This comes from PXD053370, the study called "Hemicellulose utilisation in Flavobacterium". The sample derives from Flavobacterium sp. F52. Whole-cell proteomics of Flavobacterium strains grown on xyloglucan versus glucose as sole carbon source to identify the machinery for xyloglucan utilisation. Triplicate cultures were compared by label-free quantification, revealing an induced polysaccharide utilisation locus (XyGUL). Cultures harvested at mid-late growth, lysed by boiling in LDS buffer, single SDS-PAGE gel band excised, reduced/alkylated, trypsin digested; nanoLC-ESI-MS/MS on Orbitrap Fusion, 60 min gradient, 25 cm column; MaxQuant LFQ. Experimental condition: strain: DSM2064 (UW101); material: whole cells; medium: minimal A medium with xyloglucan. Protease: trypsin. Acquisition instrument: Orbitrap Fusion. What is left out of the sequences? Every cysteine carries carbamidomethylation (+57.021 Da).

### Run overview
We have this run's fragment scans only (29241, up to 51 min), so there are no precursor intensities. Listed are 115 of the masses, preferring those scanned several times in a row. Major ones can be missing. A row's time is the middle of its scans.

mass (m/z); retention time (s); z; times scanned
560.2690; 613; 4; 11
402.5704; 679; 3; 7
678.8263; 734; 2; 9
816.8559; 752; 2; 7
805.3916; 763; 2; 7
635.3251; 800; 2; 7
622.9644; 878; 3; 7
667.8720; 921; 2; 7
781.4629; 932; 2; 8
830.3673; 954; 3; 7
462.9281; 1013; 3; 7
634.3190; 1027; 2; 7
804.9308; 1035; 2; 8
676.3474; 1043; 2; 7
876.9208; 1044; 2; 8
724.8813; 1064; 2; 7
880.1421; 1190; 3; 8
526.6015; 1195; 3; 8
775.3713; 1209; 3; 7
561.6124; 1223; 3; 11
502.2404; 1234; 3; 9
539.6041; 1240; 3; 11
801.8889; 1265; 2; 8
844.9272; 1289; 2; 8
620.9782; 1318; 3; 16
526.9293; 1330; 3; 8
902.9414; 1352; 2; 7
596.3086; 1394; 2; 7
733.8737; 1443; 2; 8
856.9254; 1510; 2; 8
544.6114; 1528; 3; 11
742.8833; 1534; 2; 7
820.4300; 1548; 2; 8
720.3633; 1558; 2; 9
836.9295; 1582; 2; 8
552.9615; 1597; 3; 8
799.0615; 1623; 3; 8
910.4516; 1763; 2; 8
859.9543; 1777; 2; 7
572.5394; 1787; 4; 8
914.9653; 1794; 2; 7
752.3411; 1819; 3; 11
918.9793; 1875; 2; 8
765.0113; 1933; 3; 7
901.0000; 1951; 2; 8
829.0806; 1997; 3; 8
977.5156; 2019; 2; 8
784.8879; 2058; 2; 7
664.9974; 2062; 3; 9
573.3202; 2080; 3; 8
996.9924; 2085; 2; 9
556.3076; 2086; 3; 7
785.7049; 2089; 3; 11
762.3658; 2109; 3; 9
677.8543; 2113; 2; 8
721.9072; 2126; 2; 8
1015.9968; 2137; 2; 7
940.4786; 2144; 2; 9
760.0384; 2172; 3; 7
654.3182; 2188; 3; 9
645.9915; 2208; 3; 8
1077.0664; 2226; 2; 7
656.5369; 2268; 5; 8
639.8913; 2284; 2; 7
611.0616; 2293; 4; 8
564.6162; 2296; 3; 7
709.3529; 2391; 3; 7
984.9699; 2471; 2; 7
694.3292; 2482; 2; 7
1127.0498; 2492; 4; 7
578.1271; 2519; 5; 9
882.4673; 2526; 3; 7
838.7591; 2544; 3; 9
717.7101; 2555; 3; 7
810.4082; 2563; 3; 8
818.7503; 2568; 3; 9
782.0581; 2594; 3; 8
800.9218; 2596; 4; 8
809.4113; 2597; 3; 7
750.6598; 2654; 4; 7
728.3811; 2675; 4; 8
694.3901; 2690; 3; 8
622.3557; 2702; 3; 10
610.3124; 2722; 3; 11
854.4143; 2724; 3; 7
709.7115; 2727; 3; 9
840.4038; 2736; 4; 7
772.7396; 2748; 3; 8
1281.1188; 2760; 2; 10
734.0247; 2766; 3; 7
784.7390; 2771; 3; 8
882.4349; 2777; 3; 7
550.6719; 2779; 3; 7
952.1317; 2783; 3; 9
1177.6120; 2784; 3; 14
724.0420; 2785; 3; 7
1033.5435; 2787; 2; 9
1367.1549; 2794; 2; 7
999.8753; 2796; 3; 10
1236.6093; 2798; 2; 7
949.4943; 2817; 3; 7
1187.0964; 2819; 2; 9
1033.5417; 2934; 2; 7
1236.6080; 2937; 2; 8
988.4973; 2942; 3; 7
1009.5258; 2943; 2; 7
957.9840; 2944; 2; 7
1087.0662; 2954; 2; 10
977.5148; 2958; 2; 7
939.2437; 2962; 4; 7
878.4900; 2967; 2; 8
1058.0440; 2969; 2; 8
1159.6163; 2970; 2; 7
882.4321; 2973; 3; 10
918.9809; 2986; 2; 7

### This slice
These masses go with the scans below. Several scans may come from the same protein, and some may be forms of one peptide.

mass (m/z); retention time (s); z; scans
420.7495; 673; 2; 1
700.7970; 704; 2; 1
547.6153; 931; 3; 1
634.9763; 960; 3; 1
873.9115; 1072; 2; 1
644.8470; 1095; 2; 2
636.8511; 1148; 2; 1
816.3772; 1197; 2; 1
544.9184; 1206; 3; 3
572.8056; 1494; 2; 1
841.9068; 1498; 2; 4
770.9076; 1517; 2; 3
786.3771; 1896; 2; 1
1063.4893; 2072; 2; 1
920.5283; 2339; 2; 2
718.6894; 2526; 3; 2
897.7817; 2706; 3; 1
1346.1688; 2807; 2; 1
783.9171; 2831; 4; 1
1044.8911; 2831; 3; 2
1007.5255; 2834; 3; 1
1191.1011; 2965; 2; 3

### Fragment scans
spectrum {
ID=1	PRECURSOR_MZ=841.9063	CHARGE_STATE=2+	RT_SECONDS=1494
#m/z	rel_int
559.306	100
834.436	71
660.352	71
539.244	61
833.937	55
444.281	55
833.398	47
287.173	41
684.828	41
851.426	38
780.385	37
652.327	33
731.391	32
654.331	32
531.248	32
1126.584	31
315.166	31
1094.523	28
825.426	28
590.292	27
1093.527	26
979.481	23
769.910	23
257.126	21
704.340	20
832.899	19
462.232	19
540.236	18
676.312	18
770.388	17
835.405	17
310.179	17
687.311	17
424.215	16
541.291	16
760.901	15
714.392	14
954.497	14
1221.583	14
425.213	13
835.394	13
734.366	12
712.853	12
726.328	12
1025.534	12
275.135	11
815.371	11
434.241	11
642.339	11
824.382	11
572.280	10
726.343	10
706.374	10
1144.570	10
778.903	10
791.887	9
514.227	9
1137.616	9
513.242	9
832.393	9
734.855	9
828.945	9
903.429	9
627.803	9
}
Ions assigned: [(310.179, "y2 +YK"), (424.215, "y3 +N"), (539.244, "y4 +D"), (652.327, "y5 +I"), (780.385, "y6 +Q"), (851.426, "y7 +A"), (979.481, "y8 +Q"), (1093.527, "y9 +N"), (1221.583, "y10 +Q"), (684.828, "y11++ +F"), (734.366, "y12++ +V"), (315.166, "b4"), (462.232, "b5 +F"), (590.292, "b6 +Q"), (704.340, "b7 +N"), (832.393, "b8 +Q"), (903.429, "b9 +A"), (1144.570, "b11 +QI"), (676.312, "y11-NH3++"), (572.280, "b6-H2O"), (687.311, "b7-NH3"), (815.371, "b8-NH3"), (287.173, "a4"), (434.241, "a5"), (832.899, "prec-H2O++"), (833.398, "prec-NH3++"), (1094.523, "y9 M+1")]
Best candidate: TGGVFQNQAQIDNYK 99%

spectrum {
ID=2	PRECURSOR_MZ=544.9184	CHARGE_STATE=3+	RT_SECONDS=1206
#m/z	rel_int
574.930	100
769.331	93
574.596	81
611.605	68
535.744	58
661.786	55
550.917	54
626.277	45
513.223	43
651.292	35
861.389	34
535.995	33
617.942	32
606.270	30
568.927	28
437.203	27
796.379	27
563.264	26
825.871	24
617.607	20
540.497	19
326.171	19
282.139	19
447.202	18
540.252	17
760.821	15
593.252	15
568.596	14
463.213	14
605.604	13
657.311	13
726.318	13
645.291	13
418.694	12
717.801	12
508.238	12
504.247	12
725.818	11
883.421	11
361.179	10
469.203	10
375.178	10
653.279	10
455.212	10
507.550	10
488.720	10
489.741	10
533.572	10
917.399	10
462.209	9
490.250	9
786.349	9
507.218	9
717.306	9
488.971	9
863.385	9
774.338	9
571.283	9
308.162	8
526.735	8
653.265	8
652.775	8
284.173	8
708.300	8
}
Ions assigned: none
Best candidate: unassigned

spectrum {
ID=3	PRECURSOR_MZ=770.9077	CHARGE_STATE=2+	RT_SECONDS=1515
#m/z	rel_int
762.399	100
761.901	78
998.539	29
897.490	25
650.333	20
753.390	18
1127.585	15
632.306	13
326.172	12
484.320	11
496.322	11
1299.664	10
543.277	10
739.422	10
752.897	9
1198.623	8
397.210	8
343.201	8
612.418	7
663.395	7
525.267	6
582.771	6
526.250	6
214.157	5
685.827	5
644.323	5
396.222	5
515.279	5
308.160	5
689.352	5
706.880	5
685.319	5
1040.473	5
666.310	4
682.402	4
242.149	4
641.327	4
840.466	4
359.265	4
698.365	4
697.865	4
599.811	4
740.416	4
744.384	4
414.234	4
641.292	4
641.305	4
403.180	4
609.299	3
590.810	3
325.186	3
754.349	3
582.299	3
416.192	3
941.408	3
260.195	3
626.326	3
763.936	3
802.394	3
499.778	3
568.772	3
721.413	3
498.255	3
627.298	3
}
Ions assigned: [(260.195, "y2 +IK"), (359.265, "y3 +V"), (496.322, "y4 +H"), (682.402, "y5 +W"), (739.422, "y6 +G"), (840.466, "y7 +T"), (897.490, "y8 +G"), (998.539, "y9 +T"), (499.778, "y9++"), (1127.585, "y10 +E"), (1198.623, "y11 +A"), (599.811, "y11++"), (1299.664, "y12 +T"), (650.333, "y12++"), (706.880, "y13++ +L"), (242.149, "b2 +QL"), (343.201, "b3 +T"), (414.234, "b4 +A"), (543.277, "b5 +E"), (644.323, "b6 +T"), (802.394, "b8 +GT"), (641.305, "b12++"), (697.865, "b13++ +I"), (590.810, "y11-H2O++"), (641.327, "y12-H2O++"), (698.365, "y13-NH3++"), (325.186, "b3-H2O"), (326.172, "b3-NH3"), (396.222, "b4-H2O"), (397.210, "b4-NH3"), (525.267, "b5-H2O"), (526.250, "b5-NH3"), (627.298, "b6-NH3"), (582.771, "b11-H2O++"), (632.306, "b12-H2O++"), (689.352, "b13-NH3++"), (214.157, "a2"), (515.279, "a5"), (761.901, "prec-H2O++"), (762.399, "prec-NH3++"), (403.180, "int. TAET")]
Best candidate: QLTAETGTGWHVIK 99%
Source protein: Succinate--CoA ligase [ADP-forming] subunit beta (sucC, A0AAC9CYZ6, Flavobacterium anhuiense)

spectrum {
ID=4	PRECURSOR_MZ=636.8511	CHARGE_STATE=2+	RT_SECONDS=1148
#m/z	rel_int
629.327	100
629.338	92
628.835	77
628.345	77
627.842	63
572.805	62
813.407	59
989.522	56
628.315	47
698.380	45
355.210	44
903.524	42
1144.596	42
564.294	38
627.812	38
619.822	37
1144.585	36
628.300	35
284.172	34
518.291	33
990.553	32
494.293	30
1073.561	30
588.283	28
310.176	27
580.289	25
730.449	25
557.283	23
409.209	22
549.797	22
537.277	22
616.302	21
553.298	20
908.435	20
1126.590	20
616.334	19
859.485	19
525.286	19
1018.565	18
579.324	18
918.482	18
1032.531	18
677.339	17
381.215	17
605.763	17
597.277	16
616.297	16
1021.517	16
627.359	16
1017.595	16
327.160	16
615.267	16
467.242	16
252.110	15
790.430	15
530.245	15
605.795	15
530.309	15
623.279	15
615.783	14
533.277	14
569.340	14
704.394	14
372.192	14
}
Ions assigned: [(284.172, "y2 +HK"), (355.210, "y3 +A"), (569.340, "y5 +TL"), (698.380, "y6 +E"), (813.407, "y7 +D"), (1073.561, "y9 +FL"), (537.277, "y9++"), (1144.596, "y10 +A"), (572.805, "y10++"), (918.482, "b8"), (989.522, "b9 +A"), (1126.590, "b10 +H"), (564.294, "y10-NH3++"), (627.842, "prec-H2O++"), (628.345, "prec-NH3++")]
Best candidate: KAFLDETLAHK 99%
Source protein: Threonine synthase (SAMN02927916_1356, A0ABY0LHE4, Flavobacterium anhuiense)

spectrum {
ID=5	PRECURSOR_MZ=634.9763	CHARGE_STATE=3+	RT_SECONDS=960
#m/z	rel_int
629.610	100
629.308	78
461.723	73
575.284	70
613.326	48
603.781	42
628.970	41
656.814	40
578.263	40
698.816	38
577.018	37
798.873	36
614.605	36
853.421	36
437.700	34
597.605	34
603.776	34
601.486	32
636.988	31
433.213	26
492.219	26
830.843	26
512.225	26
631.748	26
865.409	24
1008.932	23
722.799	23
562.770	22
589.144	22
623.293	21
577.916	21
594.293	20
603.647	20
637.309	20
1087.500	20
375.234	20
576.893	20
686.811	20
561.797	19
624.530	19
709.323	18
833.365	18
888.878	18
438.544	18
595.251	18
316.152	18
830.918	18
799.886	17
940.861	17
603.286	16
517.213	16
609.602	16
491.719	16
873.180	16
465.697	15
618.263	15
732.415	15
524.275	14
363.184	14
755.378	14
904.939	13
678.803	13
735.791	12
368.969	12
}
Ions assigned: [(363.184, "y3 +SEK"), (492.219, "y4 +E"), (853.421, "y7 +VYV"), (512.225, "y13+++"), (613.326, "b5"), (865.409, "b7 +HN(deam)"), (433.213, "b7++"), (461.723, "b8++ +G"), (575.284, "b10++ +QV"), (656.814, "b11++ +Y"), (628.970, "prec-H2O+++"), (629.308, "prec-NH3+++")]
Best candidate: RIVEDHN(deam)GQVYVESEK 75% or something else 25%
Source protein: histidine kinase (yycG, A0AAC9D6A3, Flavobacterium anhuiense), if the peptide is right

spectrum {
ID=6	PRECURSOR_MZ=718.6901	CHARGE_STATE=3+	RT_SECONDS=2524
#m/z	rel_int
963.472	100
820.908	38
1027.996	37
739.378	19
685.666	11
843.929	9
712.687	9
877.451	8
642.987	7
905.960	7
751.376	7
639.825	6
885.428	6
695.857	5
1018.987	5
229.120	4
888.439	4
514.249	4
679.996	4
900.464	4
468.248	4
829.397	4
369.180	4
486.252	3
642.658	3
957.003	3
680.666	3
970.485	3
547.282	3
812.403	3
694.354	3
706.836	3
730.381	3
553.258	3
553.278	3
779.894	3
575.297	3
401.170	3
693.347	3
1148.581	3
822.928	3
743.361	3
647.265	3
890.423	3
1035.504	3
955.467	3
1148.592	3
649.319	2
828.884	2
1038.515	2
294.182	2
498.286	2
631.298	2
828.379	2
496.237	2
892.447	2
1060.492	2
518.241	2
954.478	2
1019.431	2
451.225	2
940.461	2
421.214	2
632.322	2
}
Ions assigned: [(294.182, "y2 +FK"), (694.354, "y6"), (751.376, "y7 +G"), (888.439, "y8 +H"), (1035.504, "y9 +F"), (1148.592, "y10 +L"), (695.857, "y12++ +LE"), (739.378, "y13++ +S"), (820.908, "y14++ +Y"), (877.451, "y15++ +I"), (905.960, "y16++ +G"), (963.472, "y17++ +D"), (1027.996, "y18++ +E"), (685.666, "y18+++"), (229.120, "b2 +VE"), (401.170, "b4 +DG"), (514.249, "b5 +I"), (812.403, "y14-NH3++"), (954.478, "y17-H2O++"), (1018.987, "y18-H2O++"), (496.237, "b5-H2O"), (693.347, "b12-H2O++"), (486.252, "a5"), (712.687, "prec-H2O+++")]
Best candidate: VEDGIYSLELFHGPTMAFK 99%
Source protein: Threonine synthase (SAMN02927916_1356, A0ABY0LHE4, Flavobacterium anhuiense) (or a close relative)

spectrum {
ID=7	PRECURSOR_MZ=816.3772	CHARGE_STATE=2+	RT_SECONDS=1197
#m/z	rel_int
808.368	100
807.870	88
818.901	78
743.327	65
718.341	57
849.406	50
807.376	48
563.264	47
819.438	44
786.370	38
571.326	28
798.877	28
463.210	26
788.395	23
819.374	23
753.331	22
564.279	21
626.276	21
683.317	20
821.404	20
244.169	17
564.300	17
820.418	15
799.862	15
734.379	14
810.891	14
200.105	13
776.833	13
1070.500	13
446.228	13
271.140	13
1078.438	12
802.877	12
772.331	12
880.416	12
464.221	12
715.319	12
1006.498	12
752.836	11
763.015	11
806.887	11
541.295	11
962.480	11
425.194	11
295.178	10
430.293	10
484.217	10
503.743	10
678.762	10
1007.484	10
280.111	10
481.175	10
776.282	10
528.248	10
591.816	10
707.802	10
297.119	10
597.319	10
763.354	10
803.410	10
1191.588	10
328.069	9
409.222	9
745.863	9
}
Ions assigned: [(463.210, "y4"), (626.276, "y5 +Y"), (563.264, "b5"), (1006.498, "b9"), (503.743, "b9++"), (743.327, "b13++"), (807.376, "prec-H2O++"), (807.870, "prec-NH3++"), (808.368, "prec-NH3++ M+1")]
Best candidate: HRGPDWSGIYSNDK 90%

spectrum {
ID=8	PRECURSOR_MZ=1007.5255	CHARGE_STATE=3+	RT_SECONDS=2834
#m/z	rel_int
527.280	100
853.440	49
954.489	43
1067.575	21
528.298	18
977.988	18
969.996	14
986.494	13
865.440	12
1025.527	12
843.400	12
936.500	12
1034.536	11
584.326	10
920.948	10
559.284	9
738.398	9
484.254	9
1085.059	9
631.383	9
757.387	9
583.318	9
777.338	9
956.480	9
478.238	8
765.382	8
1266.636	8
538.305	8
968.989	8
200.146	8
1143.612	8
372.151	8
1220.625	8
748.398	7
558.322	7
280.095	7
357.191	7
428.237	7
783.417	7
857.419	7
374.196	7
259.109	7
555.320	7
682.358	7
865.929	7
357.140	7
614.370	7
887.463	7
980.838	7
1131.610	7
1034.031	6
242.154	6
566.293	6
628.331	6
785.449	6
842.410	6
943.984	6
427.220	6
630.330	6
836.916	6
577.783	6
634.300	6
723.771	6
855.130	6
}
Ions assigned: [(527.280, "y5"), (628.331, "y6 +T"), (853.440, "y8 +PQ"), (427.220, "y8++"), (1067.575, "y10 +IT"), (1034.031, "y19++"), (484.254, "b4"), (583.318, "b5 +V"), (954.489, "b8 +EEL"), (1025.527, "b9 +A"), (566.293, "b5-NH3"), (555.320, "a5"), (1034.536, "y19++ M+1")]
Best candidate: NLQQVEELAEQIIGM(ox)QLITPQTPPEGK 90%
Source protein: Succinate--CoA ligase [ADP-forming] subunit beta (sucC, A0AAC9CYZ6, Flavobacterium anhuiense)

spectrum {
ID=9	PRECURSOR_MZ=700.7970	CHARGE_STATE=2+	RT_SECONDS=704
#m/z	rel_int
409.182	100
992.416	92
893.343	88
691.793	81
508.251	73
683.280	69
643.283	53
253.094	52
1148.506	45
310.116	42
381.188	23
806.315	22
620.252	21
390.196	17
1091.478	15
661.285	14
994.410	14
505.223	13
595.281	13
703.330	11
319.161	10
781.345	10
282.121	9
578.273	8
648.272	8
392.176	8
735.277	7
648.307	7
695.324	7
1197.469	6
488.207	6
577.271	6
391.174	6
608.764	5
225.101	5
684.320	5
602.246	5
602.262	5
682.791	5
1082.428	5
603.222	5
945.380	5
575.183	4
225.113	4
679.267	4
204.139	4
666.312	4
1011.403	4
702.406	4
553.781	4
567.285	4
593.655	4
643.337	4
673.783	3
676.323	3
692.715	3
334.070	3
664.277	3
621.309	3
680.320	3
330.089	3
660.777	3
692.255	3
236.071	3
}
Ions assigned: [(319.161, "y3 +DGK"), (390.196, "y4 +A"), (505.223, "y5 +D"), (620.252, "y6 +D"), (735.277, "y7 +D"), (806.315, "y8 +A"), (893.343, "y9 +S"), (992.416, "y10 +V"), (1091.478, "y11 +V"), (1148.506, "y12 +G"), (643.283, "y13++ +H"), (253.094, "b2 +DH"), (310.116, "b3 +G"), (409.182, "b4 +V"), (508.251, "b5 +V"), (595.281, "b6 +S"), (666.312, "b7 +A"), (781.345, "b8 +D"), (391.174, "b8++"), (1011.403, "b10 +DD"), (1082.428, "b11 +A"), (1197.469, "b12 +D"), (602.246, "y6-H2O"), (603.222, "y6-NH3"), (577.271, "b6-H2O"), (648.307, "b7-H2O"), (225.101, "a2"), (282.121, "a3"), (381.188, "a4"), (567.285, "a6"), (691.793, "prec-H2O++")]
Best candidate: DHGVVSADDDADGK 99%

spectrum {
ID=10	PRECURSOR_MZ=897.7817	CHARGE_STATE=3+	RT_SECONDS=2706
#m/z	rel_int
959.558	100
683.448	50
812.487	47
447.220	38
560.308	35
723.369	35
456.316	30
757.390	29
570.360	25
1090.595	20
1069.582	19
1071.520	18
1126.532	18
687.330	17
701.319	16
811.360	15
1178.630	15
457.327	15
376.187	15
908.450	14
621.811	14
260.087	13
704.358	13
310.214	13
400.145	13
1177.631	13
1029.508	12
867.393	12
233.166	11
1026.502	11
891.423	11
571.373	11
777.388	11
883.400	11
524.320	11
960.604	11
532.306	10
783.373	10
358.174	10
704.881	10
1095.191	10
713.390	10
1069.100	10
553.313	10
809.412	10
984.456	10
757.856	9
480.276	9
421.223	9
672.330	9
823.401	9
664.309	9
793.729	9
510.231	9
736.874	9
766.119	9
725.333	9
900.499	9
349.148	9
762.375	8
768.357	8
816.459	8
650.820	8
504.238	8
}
Ions assigned: [(456.316, "y4"), (570.360, "y5 +N"), (683.448, "y6 +I"), (812.487, "y7 +E"), (959.558, "y8 +F"), (480.276, "y8++"), (1090.595, "y9 +M"), (1177.631, "y10 +S"), (376.187, "b3 +FID"), (447.220, "b4 +A"), (560.308, "b5 +L"), (723.369, "b6 +Y"), (908.450, "b8 +NA"), (1071.520, "b9 +Y"), (358.174, "b3-H2O"), (891.423, "b8-NH3"), (233.166, "a2"), (260.087, "int. GSD"), (310.214, "int. PVL"), (349.148, "int. YNA"), (1178.630, "y10 M+1")]
Best candidate: FIDALYNAYIGSDASMFEINPVLK 99%
Source protein: Succinate--CoA ligase [ADP-forming] subunit beta (sucC, A0AAC9CYZ6, Flavobacterium anhuiense)

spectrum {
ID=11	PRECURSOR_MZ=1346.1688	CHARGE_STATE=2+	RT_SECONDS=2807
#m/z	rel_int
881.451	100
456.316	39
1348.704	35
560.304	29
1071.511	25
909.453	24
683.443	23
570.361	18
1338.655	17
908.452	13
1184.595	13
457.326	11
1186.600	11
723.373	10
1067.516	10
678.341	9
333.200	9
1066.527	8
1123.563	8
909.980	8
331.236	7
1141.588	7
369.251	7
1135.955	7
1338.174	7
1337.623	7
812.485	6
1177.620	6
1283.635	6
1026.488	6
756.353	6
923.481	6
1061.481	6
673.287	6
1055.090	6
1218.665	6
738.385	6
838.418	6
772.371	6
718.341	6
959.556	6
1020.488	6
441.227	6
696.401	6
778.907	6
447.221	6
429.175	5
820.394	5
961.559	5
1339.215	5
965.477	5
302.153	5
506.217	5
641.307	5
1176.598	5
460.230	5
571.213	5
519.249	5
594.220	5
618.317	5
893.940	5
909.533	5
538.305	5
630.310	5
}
The same neutral mass as scan 10, in a different charge state, but 2 min later. Recurring here: scan 10's b8, b9, y4, y5, y6, y7, y8 and y10.
Ions assigned: [(456.316, "y4"), (570.361, "y5 +N"), (683.443, "y6 +I"), (812.485, "y7 +E"), (959.556, "y8 +F"), (1177.620, "y10 +SM"), (1066.527, "y19++"), (447.221, "b4"), (560.304, "b5 +L"), (723.373, "b6 +Y"), (908.452, "b8 +NA"), (1071.511, "b9 +Y"), (1184.595, "b10 +I"), (820.394, "b7-NH3")]
Best candidate: FIDALYNAYIGSDASMFEINPVLK 99%
Source protein: Succinate--CoA ligase [ADP-forming] subunit beta (sucC, A0AAC9CYZ6, Flavobacterium anhuiense)

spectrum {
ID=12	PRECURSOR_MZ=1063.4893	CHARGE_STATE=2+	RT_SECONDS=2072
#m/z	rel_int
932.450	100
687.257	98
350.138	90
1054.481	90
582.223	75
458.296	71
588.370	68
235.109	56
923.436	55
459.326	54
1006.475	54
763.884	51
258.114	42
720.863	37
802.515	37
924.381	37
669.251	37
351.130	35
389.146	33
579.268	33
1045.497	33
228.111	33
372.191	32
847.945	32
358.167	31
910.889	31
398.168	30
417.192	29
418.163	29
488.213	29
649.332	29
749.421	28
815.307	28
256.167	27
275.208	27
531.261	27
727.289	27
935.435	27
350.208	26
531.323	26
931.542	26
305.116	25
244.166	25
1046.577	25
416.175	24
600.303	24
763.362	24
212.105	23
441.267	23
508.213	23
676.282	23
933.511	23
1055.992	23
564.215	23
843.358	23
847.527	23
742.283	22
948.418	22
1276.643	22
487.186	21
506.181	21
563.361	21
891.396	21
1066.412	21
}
Ions assigned: [(275.208, "y2 +KK"), (459.326, "y4 +AL"), (588.370, "y5 +E"), (802.515, "y7 +TL"), (931.542, "y8 +E"), (1276.643, "y11 +TDE"), (763.884, "y13++ +SY"), (932.450, "y16++ +SSY"), (350.138, "b3 +DFS"), (687.257, "b6 +SYS"), (1066.412, "b9 +YTD"), (923.436, "y16-H2O++"), (582.223, "b5-H2O"), (669.251, "b6-H2O"), (235.109, "a2"), (1054.481, "prec-H2O++")]
Best candidate: DFSSYSYTDEETLEALKK 99%
Source protein: Threonine synthase (SAMN02927916_1356, A0ABY0LHE4, Flavobacterium anhuiense)

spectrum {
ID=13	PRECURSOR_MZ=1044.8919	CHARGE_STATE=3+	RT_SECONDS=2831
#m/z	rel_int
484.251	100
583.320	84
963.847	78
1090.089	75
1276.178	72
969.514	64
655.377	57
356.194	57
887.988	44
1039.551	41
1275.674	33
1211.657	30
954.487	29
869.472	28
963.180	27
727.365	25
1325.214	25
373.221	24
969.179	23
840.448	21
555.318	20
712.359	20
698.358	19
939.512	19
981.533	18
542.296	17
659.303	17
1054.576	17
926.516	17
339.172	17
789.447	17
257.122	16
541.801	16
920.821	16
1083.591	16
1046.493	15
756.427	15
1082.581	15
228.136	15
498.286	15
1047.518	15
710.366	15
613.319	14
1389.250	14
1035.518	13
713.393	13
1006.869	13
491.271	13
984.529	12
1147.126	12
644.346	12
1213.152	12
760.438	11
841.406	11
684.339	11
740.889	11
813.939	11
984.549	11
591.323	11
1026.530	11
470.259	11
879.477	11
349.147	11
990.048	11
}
Against scan 8, this peptide measures about 112.10 Da heavier. Recurring here: that scan's b4, b5 and b8. Shifted by that mass, divided by the ion's charge: that scan's y19++ to 1090.089 (y20++ here).
Ions assigned: [(655.377, "y6"), (756.427, "y7 +T"), (981.533, "y9 +PQ"), (491.271, "y9++"), (1082.581, "y10 +T"), (541.801, "y10++"), (869.472, "y16++"), (990.048, "y18++ +QI"), (1054.576, "y19++ +E"), (1090.089, "y20++ +A"), (1275.674, "y23++ +EEL"), (1325.214, "y24++ +V"), (1389.250, "y25++ +Q"), (969.179, "y26+++ +Q"), (228.136, "b2 +NL"), (356.194, "b3 +Q"), (484.251, "b4 +Q"), (583.320, "b5 +V"), (712.359, "b6 +E"), (841.406, "b7 +E"), (954.487, "b8 +L"), (339.172, "b3-NH3"), (257.122, "int. QQ"), (969.514, "y26+++ M+1"), (1083.591, "y10 M+1"), (1276.178, "y23++ M+1")]
Best candidate: NLQQVEELAEQIIGMQLITPQTPPEGKK 99%
Source protein: Succinate--CoA ligase [ADP-forming] subunit beta (sucC, A0AAC9CYZ6, Flavobacterium anhuiense)

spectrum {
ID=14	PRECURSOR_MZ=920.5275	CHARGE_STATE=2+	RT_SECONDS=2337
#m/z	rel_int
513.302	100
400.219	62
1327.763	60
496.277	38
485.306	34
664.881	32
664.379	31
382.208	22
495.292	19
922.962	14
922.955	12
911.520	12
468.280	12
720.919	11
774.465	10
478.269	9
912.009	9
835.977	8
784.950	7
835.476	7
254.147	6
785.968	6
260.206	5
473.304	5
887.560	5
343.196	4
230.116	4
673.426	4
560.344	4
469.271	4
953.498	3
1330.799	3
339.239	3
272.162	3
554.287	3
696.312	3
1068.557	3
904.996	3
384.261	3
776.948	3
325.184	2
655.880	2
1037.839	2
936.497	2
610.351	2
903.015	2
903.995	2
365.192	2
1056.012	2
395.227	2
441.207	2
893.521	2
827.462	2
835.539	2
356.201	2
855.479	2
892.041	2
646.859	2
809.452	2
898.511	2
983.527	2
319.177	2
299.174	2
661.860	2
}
Ions assigned: [(473.304, "y5"), (560.344, "y6 +S"), (673.426, "y7 +L"), (774.465, "y8 +T"), (887.560, "y9 +I"), (1327.763, "y13"), (664.379, "y13++"), (720.919, "y14++ +I"), (784.950, "y15++ +Q"), (835.476, "y16++ +T"), (272.162, "b3 +GLT"), (400.219, "b4 +Q"), (513.302, "b5 +I"), (610.351, "b6 +P"), (953.498, "b9 +NTQ"), (655.880, "y13-NH3++"), (254.147, "b3-H2O"), (382.208, "b4-H2O"), (495.292, "b5-H2O"), (496.277, "b5-NH3"), (936.497, "b9-NH3"), (485.306, "a5"), (911.520, "prec-H2O++"), (912.009, "prec-NH3++"), (325.184, "int. IPN"), (343.196, "int. LTQ"), (441.207, "int. PNTQ"), (664.881, "y13++ M+1"), (835.977, "y16++ M+1")]
Best candidate: GLTQIPNTQITLSGGVLK 99%

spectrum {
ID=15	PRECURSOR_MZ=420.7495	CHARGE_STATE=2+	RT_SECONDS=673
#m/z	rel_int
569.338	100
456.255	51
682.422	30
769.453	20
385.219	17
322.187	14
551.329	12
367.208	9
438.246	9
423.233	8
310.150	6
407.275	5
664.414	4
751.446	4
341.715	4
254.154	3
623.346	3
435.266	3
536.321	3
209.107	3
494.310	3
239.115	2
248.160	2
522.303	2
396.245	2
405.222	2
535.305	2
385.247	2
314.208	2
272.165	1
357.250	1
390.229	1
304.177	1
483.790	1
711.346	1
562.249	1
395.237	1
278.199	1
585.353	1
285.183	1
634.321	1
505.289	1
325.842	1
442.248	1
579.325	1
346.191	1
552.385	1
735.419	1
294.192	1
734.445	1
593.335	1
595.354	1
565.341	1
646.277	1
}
Ions assigned: [(248.160, "y2 +TK"), (385.219, "y3 +H"), (456.255, "y4 +A"), (569.338, "y5 +I"), (682.422, "y6 +I"), (341.715, "y6++"), (769.453, "y7 +S"), (385.247, "b4"), (593.335, "b6 +AH"), (367.208, "y3-H2O"), (438.246, "y4-H2O"), (551.329, "y5-H2O"), (664.414, "y6-H2O"), (751.446, "y7-H2O"), (357.250, "a4"), (565.341, "a6"), (239.115, "int. HT"), (310.150, "int. AHT"), (314.208, "int. SII"), (322.187, "int. IAH"), (423.233, "int. IAHT")]
Best candidate: ASIIAHTK 99%
Source protein: Azurin-2 (BB050_00226, A0AAC9CWR8, Flavobacterium anhuiense)

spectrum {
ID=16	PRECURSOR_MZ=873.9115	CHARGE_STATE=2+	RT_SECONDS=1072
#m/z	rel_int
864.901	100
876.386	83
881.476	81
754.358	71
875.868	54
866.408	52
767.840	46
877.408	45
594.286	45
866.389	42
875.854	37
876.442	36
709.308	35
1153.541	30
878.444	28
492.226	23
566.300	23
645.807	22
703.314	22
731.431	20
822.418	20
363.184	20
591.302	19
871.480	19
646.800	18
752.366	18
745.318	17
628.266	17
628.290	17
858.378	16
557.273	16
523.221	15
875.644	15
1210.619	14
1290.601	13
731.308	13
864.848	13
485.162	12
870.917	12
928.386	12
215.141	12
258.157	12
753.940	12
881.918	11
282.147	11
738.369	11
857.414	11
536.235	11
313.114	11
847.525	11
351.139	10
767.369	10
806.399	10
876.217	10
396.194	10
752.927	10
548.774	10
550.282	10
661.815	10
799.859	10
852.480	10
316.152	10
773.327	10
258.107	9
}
Ions assigned: [(363.184, "y3 +SEK"), (492.226, "y4 +E"), (591.302, "y5 +V"), (754.358, "y6 +Y"), (1153.541, "y10"), (1290.601, "y11 +H"), (645.807, "y11++"), (703.314, "y12++ +D"), (767.840, "y13++ +E"), (594.286, "b5"), (709.308, "b6 +N(deam)"), (628.290, "b11++"), (876.386, "b8-H2O"), (864.901, "prec-H2O++"), (316.152, "int. VES")]
Best candidate: IVEDHN(deam)GQVYVESEK 98%
Source protein: histidine kinase (yycG, A0AAC9D6A3, Flavobacterium anhuiense)

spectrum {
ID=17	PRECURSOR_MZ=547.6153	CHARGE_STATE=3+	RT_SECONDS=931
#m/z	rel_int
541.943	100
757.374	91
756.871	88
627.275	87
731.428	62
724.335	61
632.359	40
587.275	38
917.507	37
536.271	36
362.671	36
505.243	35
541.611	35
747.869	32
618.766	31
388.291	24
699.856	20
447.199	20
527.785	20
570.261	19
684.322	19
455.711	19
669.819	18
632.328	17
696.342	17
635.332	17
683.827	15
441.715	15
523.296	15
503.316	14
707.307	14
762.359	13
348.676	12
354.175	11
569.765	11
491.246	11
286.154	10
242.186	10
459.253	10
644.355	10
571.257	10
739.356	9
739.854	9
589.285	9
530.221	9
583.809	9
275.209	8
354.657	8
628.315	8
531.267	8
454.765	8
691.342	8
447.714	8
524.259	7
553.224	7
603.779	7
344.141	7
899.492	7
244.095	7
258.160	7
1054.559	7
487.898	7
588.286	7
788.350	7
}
Ions assigned: [(275.209, "y2 +KK"), (388.291, "y3 +L"), (503.316, "y4 +D"), (632.359, "y5 +E"), (731.428, "y6 +V"), (917.507, "y7 +W"), (459.253, "y7++"), (1054.559, "y8 +H"), (527.785, "y8++"), (635.332, "y10++ +SQ"), (699.856, "y11++ +E"), (756.871, "y12++ +N"), (587.275, "b5"), (724.335, "b6 +H"), (362.671, "b6++"), (455.711, "b7++ +W"), (505.243, "b8++ +V"), (569.765, "b9++ +E"), (627.275, "b10++ +D"), (683.827, "b11++ +L"), (747.869, "b12++ +K"), (899.492, "y7-H2O"), (691.342, "y11-NH3++"), (354.175, "b3-H2O"), (707.307, "b6-NH3"), (447.199, "b7-NH3++"), (618.766, "b10-NH3++"), (739.356, "b12-NH3++"), (696.342, "a6"), (541.611, "prec-H2O+++"), (541.943, "prec-NH3+++"), (242.186, "int. LK"), (258.160, "int. WV-CO"), (286.154, "int. WV"), (530.221, "int. WVED"), (684.322, "b11++ M+1"), (739.854, "b12-NH3++ M+1"), (757.374, "y12++ M+1")]
Best candidate: KNESQHWVEDLKK 99%

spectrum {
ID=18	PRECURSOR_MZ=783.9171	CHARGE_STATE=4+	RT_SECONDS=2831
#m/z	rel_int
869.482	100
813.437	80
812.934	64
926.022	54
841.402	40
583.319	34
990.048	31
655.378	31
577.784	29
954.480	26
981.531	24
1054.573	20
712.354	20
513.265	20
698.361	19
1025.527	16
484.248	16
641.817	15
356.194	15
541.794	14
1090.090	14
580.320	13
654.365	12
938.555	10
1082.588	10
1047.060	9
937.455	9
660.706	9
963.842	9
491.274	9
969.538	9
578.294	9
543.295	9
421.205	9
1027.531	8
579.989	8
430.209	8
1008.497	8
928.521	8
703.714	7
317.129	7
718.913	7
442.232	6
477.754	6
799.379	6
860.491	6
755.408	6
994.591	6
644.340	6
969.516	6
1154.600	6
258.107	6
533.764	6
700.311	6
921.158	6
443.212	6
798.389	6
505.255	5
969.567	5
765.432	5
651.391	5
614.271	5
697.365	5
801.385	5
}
Same neutral mass as scan 13, at another charge and at about the same time. Shared peaks include that scan's y9, y9++, y10, y10++, y16++, y18++, y19++ and y20++.
Ions assigned: [(655.378, "y6"), (981.531, "y9 +PQT"), (491.274, "y9++"), (1082.588, "y10 +T"), (541.794, "y10++"), (718.913, "y13++ +QLI"), (812.934, "y15++ +GM"), (869.482, "y16++ +I"), (579.989, "y16+++"), (926.022, "y17++ +I"), (990.048, "y18++ +Q"), (1054.573, "y19++ +E"), (1090.090, "y20++ +A"), (755.408, "y27++++"), (356.194, "b3 +NLQ"), (484.248, "b4 +Q"), (583.319, "b5 +V"), (712.354, "b6 +E"), (841.402, "b7 +E"), (954.480, "b8 +L"), (1025.527, "b9 +A"), (860.491, "y16-H2O++"), (937.455, "b8-NH3"), (1008.497, "b9-NH3"), (258.107, "int. EQ"), (317.129, "int. GMQ"), (430.209, "int. IGMQ"), (442.232, "int. LAEQ"), (443.212, "int. EELA"), (580.320, "y16+++ M+1"), (813.437, "y15++ M+1")]
Best candidate: NLQQVEELAEQIIGMQLITPQTPPEGKK 99%
Source protein: Succinate--CoA ligase [ADP-forming] subunit beta (sucC, A0AAC9CYZ6, Flavobacterium anhuiense)

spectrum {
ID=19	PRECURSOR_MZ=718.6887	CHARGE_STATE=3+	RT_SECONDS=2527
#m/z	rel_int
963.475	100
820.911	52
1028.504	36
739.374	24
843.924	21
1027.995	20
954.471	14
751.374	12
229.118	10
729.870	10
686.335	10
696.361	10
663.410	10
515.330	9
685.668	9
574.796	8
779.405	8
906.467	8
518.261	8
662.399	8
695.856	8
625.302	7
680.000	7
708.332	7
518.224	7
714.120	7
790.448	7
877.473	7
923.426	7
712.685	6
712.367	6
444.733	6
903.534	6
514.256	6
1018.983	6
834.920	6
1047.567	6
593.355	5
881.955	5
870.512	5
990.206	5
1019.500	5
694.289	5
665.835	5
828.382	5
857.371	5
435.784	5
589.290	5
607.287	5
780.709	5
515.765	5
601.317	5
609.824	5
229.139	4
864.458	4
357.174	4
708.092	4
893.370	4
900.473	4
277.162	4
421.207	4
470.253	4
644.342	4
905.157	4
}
Same precursor as scan 6 and at about the same time. The peaks in common include scan 6's b5, y7, y12++, y13++, y14++, y17++, y18++ and y18+++.
Ions assigned: [(751.374, "y7"), (518.261, "y9++ +FH"), (574.796, "y10++ +L"), (695.856, "y12++ +LE"), (739.374, "y13++ +S"), (820.911, "y14++ +Y"), (963.475, "y17++ +DGI"), (1027.995, "y18++ +E"), (685.668, "y18+++"), (229.118, "b2 +VE"), (514.256, "b5 +DGI"), (954.471, "y17-H2O++"), (1018.983, "y18-H2O++"), (1019.500, "y18-NH3++"), (712.685, "prec-H2O+++"), (421.207, "int. GIYS"), (696.361, "y12++ M+1"), (1028.504, "y18++ M+1")]
Best candidate: VEDGIYSLELFHGPTMAFK 90%
Source protein: Threonine synthase (SAMN02927916_1356, A0ABY0LHE4, Flavobacterium anhuiense) (or a close relative)

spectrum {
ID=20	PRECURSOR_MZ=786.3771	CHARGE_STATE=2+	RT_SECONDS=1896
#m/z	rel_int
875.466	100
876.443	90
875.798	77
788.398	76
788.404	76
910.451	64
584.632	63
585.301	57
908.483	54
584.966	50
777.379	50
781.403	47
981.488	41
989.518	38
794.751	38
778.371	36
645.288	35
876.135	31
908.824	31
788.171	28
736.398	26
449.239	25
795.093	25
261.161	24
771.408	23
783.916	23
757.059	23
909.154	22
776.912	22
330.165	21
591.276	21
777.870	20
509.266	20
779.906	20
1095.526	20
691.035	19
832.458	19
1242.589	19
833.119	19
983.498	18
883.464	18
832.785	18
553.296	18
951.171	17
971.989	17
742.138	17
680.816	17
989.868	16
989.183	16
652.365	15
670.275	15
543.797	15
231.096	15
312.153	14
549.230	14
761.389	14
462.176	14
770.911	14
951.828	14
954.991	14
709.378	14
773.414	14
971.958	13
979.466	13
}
Ions assigned: [(553.296, "y5"), (652.365, "y6 +V"), (781.403, "y7 +E"), (910.451, "y8 +E"), (981.488, "y9 +A"), (1095.526, "y10 +N"), (1242.589, "y11 +F"), (330.165, "b3 +ITD"), (591.276, "b5 +FN"), (312.153, "b3-H2O"), (645.288, "b6-NH3"), (777.379, "prec-H2O++"), (777.870, "prec-NH3++"), (778.371, "prec-NH3++ M+1")]
Best candidate: ITDFNAEEVTAYAK 99%

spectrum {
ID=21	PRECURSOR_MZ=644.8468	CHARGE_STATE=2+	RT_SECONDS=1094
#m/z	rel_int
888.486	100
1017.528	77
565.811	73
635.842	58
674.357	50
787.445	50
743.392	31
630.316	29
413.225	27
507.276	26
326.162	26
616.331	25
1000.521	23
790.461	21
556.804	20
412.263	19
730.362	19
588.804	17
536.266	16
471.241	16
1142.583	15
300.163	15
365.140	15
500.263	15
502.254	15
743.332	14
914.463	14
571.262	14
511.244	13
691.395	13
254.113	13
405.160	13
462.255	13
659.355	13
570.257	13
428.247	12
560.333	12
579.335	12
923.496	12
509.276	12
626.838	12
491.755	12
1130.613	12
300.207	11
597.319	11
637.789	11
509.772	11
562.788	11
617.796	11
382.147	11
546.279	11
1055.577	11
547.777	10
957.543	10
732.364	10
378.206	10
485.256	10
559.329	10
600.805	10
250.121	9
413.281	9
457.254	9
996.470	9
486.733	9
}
Ions assigned: [(412.263, "y3 +HKK"), (559.329, "y4 +F"), (674.357, "y5 +D"), (787.445, "y6 +L"), (888.486, "y7 +T"), (1017.528, "y8 +E"), (509.276, "y8++"), (1130.613, "y9 +I"), (565.811, "y9++"), (616.331, "y10++ +T"), (502.254, "b5"), (730.362, "b7 +LD"), (1142.583, "b10 +FHK"), (1000.521, "y8-NH3"), (500.263, "y8-H2O++"), (556.804, "y9-H2O++"), (597.319, "b6-H2O"), (996.470, "b9-H2O"), (562.788, "b10-H2O++"), (635.842, "prec-H2O++"), (413.225, "int. FHK")]
Best candidate: GTIETLDFHKK 99%

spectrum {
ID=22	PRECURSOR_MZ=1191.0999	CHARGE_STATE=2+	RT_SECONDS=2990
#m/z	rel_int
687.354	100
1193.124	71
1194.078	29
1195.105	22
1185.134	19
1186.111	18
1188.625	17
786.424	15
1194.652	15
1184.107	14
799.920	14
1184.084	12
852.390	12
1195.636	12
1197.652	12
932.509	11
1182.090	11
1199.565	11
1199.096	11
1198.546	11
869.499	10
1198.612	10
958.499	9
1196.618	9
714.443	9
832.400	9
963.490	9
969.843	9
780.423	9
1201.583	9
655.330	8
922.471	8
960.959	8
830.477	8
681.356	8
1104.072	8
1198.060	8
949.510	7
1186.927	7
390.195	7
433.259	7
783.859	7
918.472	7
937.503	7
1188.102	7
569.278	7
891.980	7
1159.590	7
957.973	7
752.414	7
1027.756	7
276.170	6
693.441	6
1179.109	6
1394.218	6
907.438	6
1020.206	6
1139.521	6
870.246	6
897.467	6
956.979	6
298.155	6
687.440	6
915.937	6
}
Ions assigned: [(276.170, "y2 +TR"), (687.354, "y5 +PQW"), (786.424, "y6 +V"), (958.499, "y8 +AT"), (907.438, "b8"), (1182.090, "prec-H2O++")]
Best candidate: IEGTIEYTNTTTVATVPQWTR 85% or something else 15%
Source protein: Lipoprotein (BB050_02252, A0AAC9D2D6, Flavobacterium anhuiense)

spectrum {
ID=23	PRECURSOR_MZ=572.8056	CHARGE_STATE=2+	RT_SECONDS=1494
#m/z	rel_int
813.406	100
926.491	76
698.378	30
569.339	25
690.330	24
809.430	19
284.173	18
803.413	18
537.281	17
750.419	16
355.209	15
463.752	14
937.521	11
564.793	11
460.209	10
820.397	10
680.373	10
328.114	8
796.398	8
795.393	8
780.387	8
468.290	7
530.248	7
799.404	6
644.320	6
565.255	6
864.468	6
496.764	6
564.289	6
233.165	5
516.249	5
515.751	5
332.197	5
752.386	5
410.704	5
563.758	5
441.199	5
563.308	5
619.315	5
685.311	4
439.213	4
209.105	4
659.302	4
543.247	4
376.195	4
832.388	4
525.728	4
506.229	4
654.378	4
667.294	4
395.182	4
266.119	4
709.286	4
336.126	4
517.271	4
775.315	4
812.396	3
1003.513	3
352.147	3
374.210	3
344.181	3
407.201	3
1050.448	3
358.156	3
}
Compared with scan 4, this peptide measures about 128.09 Da lighter. Shared peaks include that scan's y2, y3, y5, y6, y7 and y9++.
Ions assigned: [(284.173, "y2 +HK"), (355.209, "y3 +A"), (468.290, "y4 +L"), (569.339, "y5 +T"), (698.378, "y6 +E"), (813.406, "y7 +D"), (407.201, "y7++"), (926.491, "y8 +L"), (463.752, "y8++"), (537.281, "y9++ +F"), (332.197, "b3 +AFL"), (680.373, "y6-H2O"), (795.393, "y7-H2O"), (796.398, "y7-NH3"), (659.302, "b6-H2O"), (564.289, "prec-NH3++"), (344.181, "int. ETL")]
Best candidate: AFLDETLAHK 90%
Source protein: Threonine synthase (SAMN02927916_1356, A0ABY0LHE4, Flavobacterium anhuiense)

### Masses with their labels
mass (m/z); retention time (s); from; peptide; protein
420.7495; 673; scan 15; ASIIAHTK; Azurin-2 (A0AAC9CWR8)
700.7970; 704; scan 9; DHGVVSADDDADGK; -
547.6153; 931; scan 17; KNESQHWVEDLKK; -
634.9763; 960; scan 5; RIVEDHN(deam)GQVYVESEK (uncertain); yycG, if the peptide is right
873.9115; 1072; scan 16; IVEDHN(deam)GQVYVESEK; yycG
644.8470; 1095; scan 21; GTIETLDFHKK; -
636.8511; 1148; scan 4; KAFLDETLAHK; Threonine synthase (A0ABY0LHE4)
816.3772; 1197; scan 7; HRGPDWSGIYSNDK; -
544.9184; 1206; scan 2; not assigned; -
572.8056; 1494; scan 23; AFLDETLAHK; Threonine synthase (A0ABY0LHE4)
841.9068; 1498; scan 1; TGGVFQNQAQIDNYK; -
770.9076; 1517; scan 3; QLTAETGTGWHVIK; sucC
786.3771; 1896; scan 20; ITDFNAEEVTAYAK; -
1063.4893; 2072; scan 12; DFSSYSYTDEETLEALKK; Threonine synthase (A0ABY0LHE4)
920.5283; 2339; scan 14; GLTQIPNTQITLSGGVLK; -
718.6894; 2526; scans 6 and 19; VEDGIYSLELFHGPTMAFK; Threonine synthase (A0ABY0LHE4) (or a close relative)
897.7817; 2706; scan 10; FIDALYNAYIGSDASMFEINPVLK; sucC
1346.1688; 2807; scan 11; FIDALYNAYIGSDASMFEINPVLK; sucC
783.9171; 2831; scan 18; NLQQVEELAEQIIGMQLITPQTPPEGKK; sucC
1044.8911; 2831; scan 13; NLQQVEELAEQIIGMQLITPQTPPEGKK; sucC
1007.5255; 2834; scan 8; NLQQVEELAEQIIGM(ox)QLITPQTPPEGK; sucC
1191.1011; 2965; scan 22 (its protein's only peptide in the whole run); IEGTIEYTNTTTVATVPQWTR; Lipoprotein (A0AAC9D2D6) (rests on one peptide)

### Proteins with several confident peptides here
- Scans 3, 8, 10, 11, 13 and 18: 4 peptides of Succinate--CoA ligase [ADP-forming] subunit beta (sucC, A0AAC9CYZ6, Flavobacterium anhuiense). These scans cover residues 67-80, 99-126 and 219-242 of its 427 residues.
- Scans 4, 6, 12, 19 and 23: 4 peptides of Threonine synthase (SAMN02927916_1356, A0ABY0LHE4, Flavobacterium anhuiense). These scans cover residues 89-107, 198-208 and 327-344 of its 429 residues. 1 of the peptides could also come from a close relative.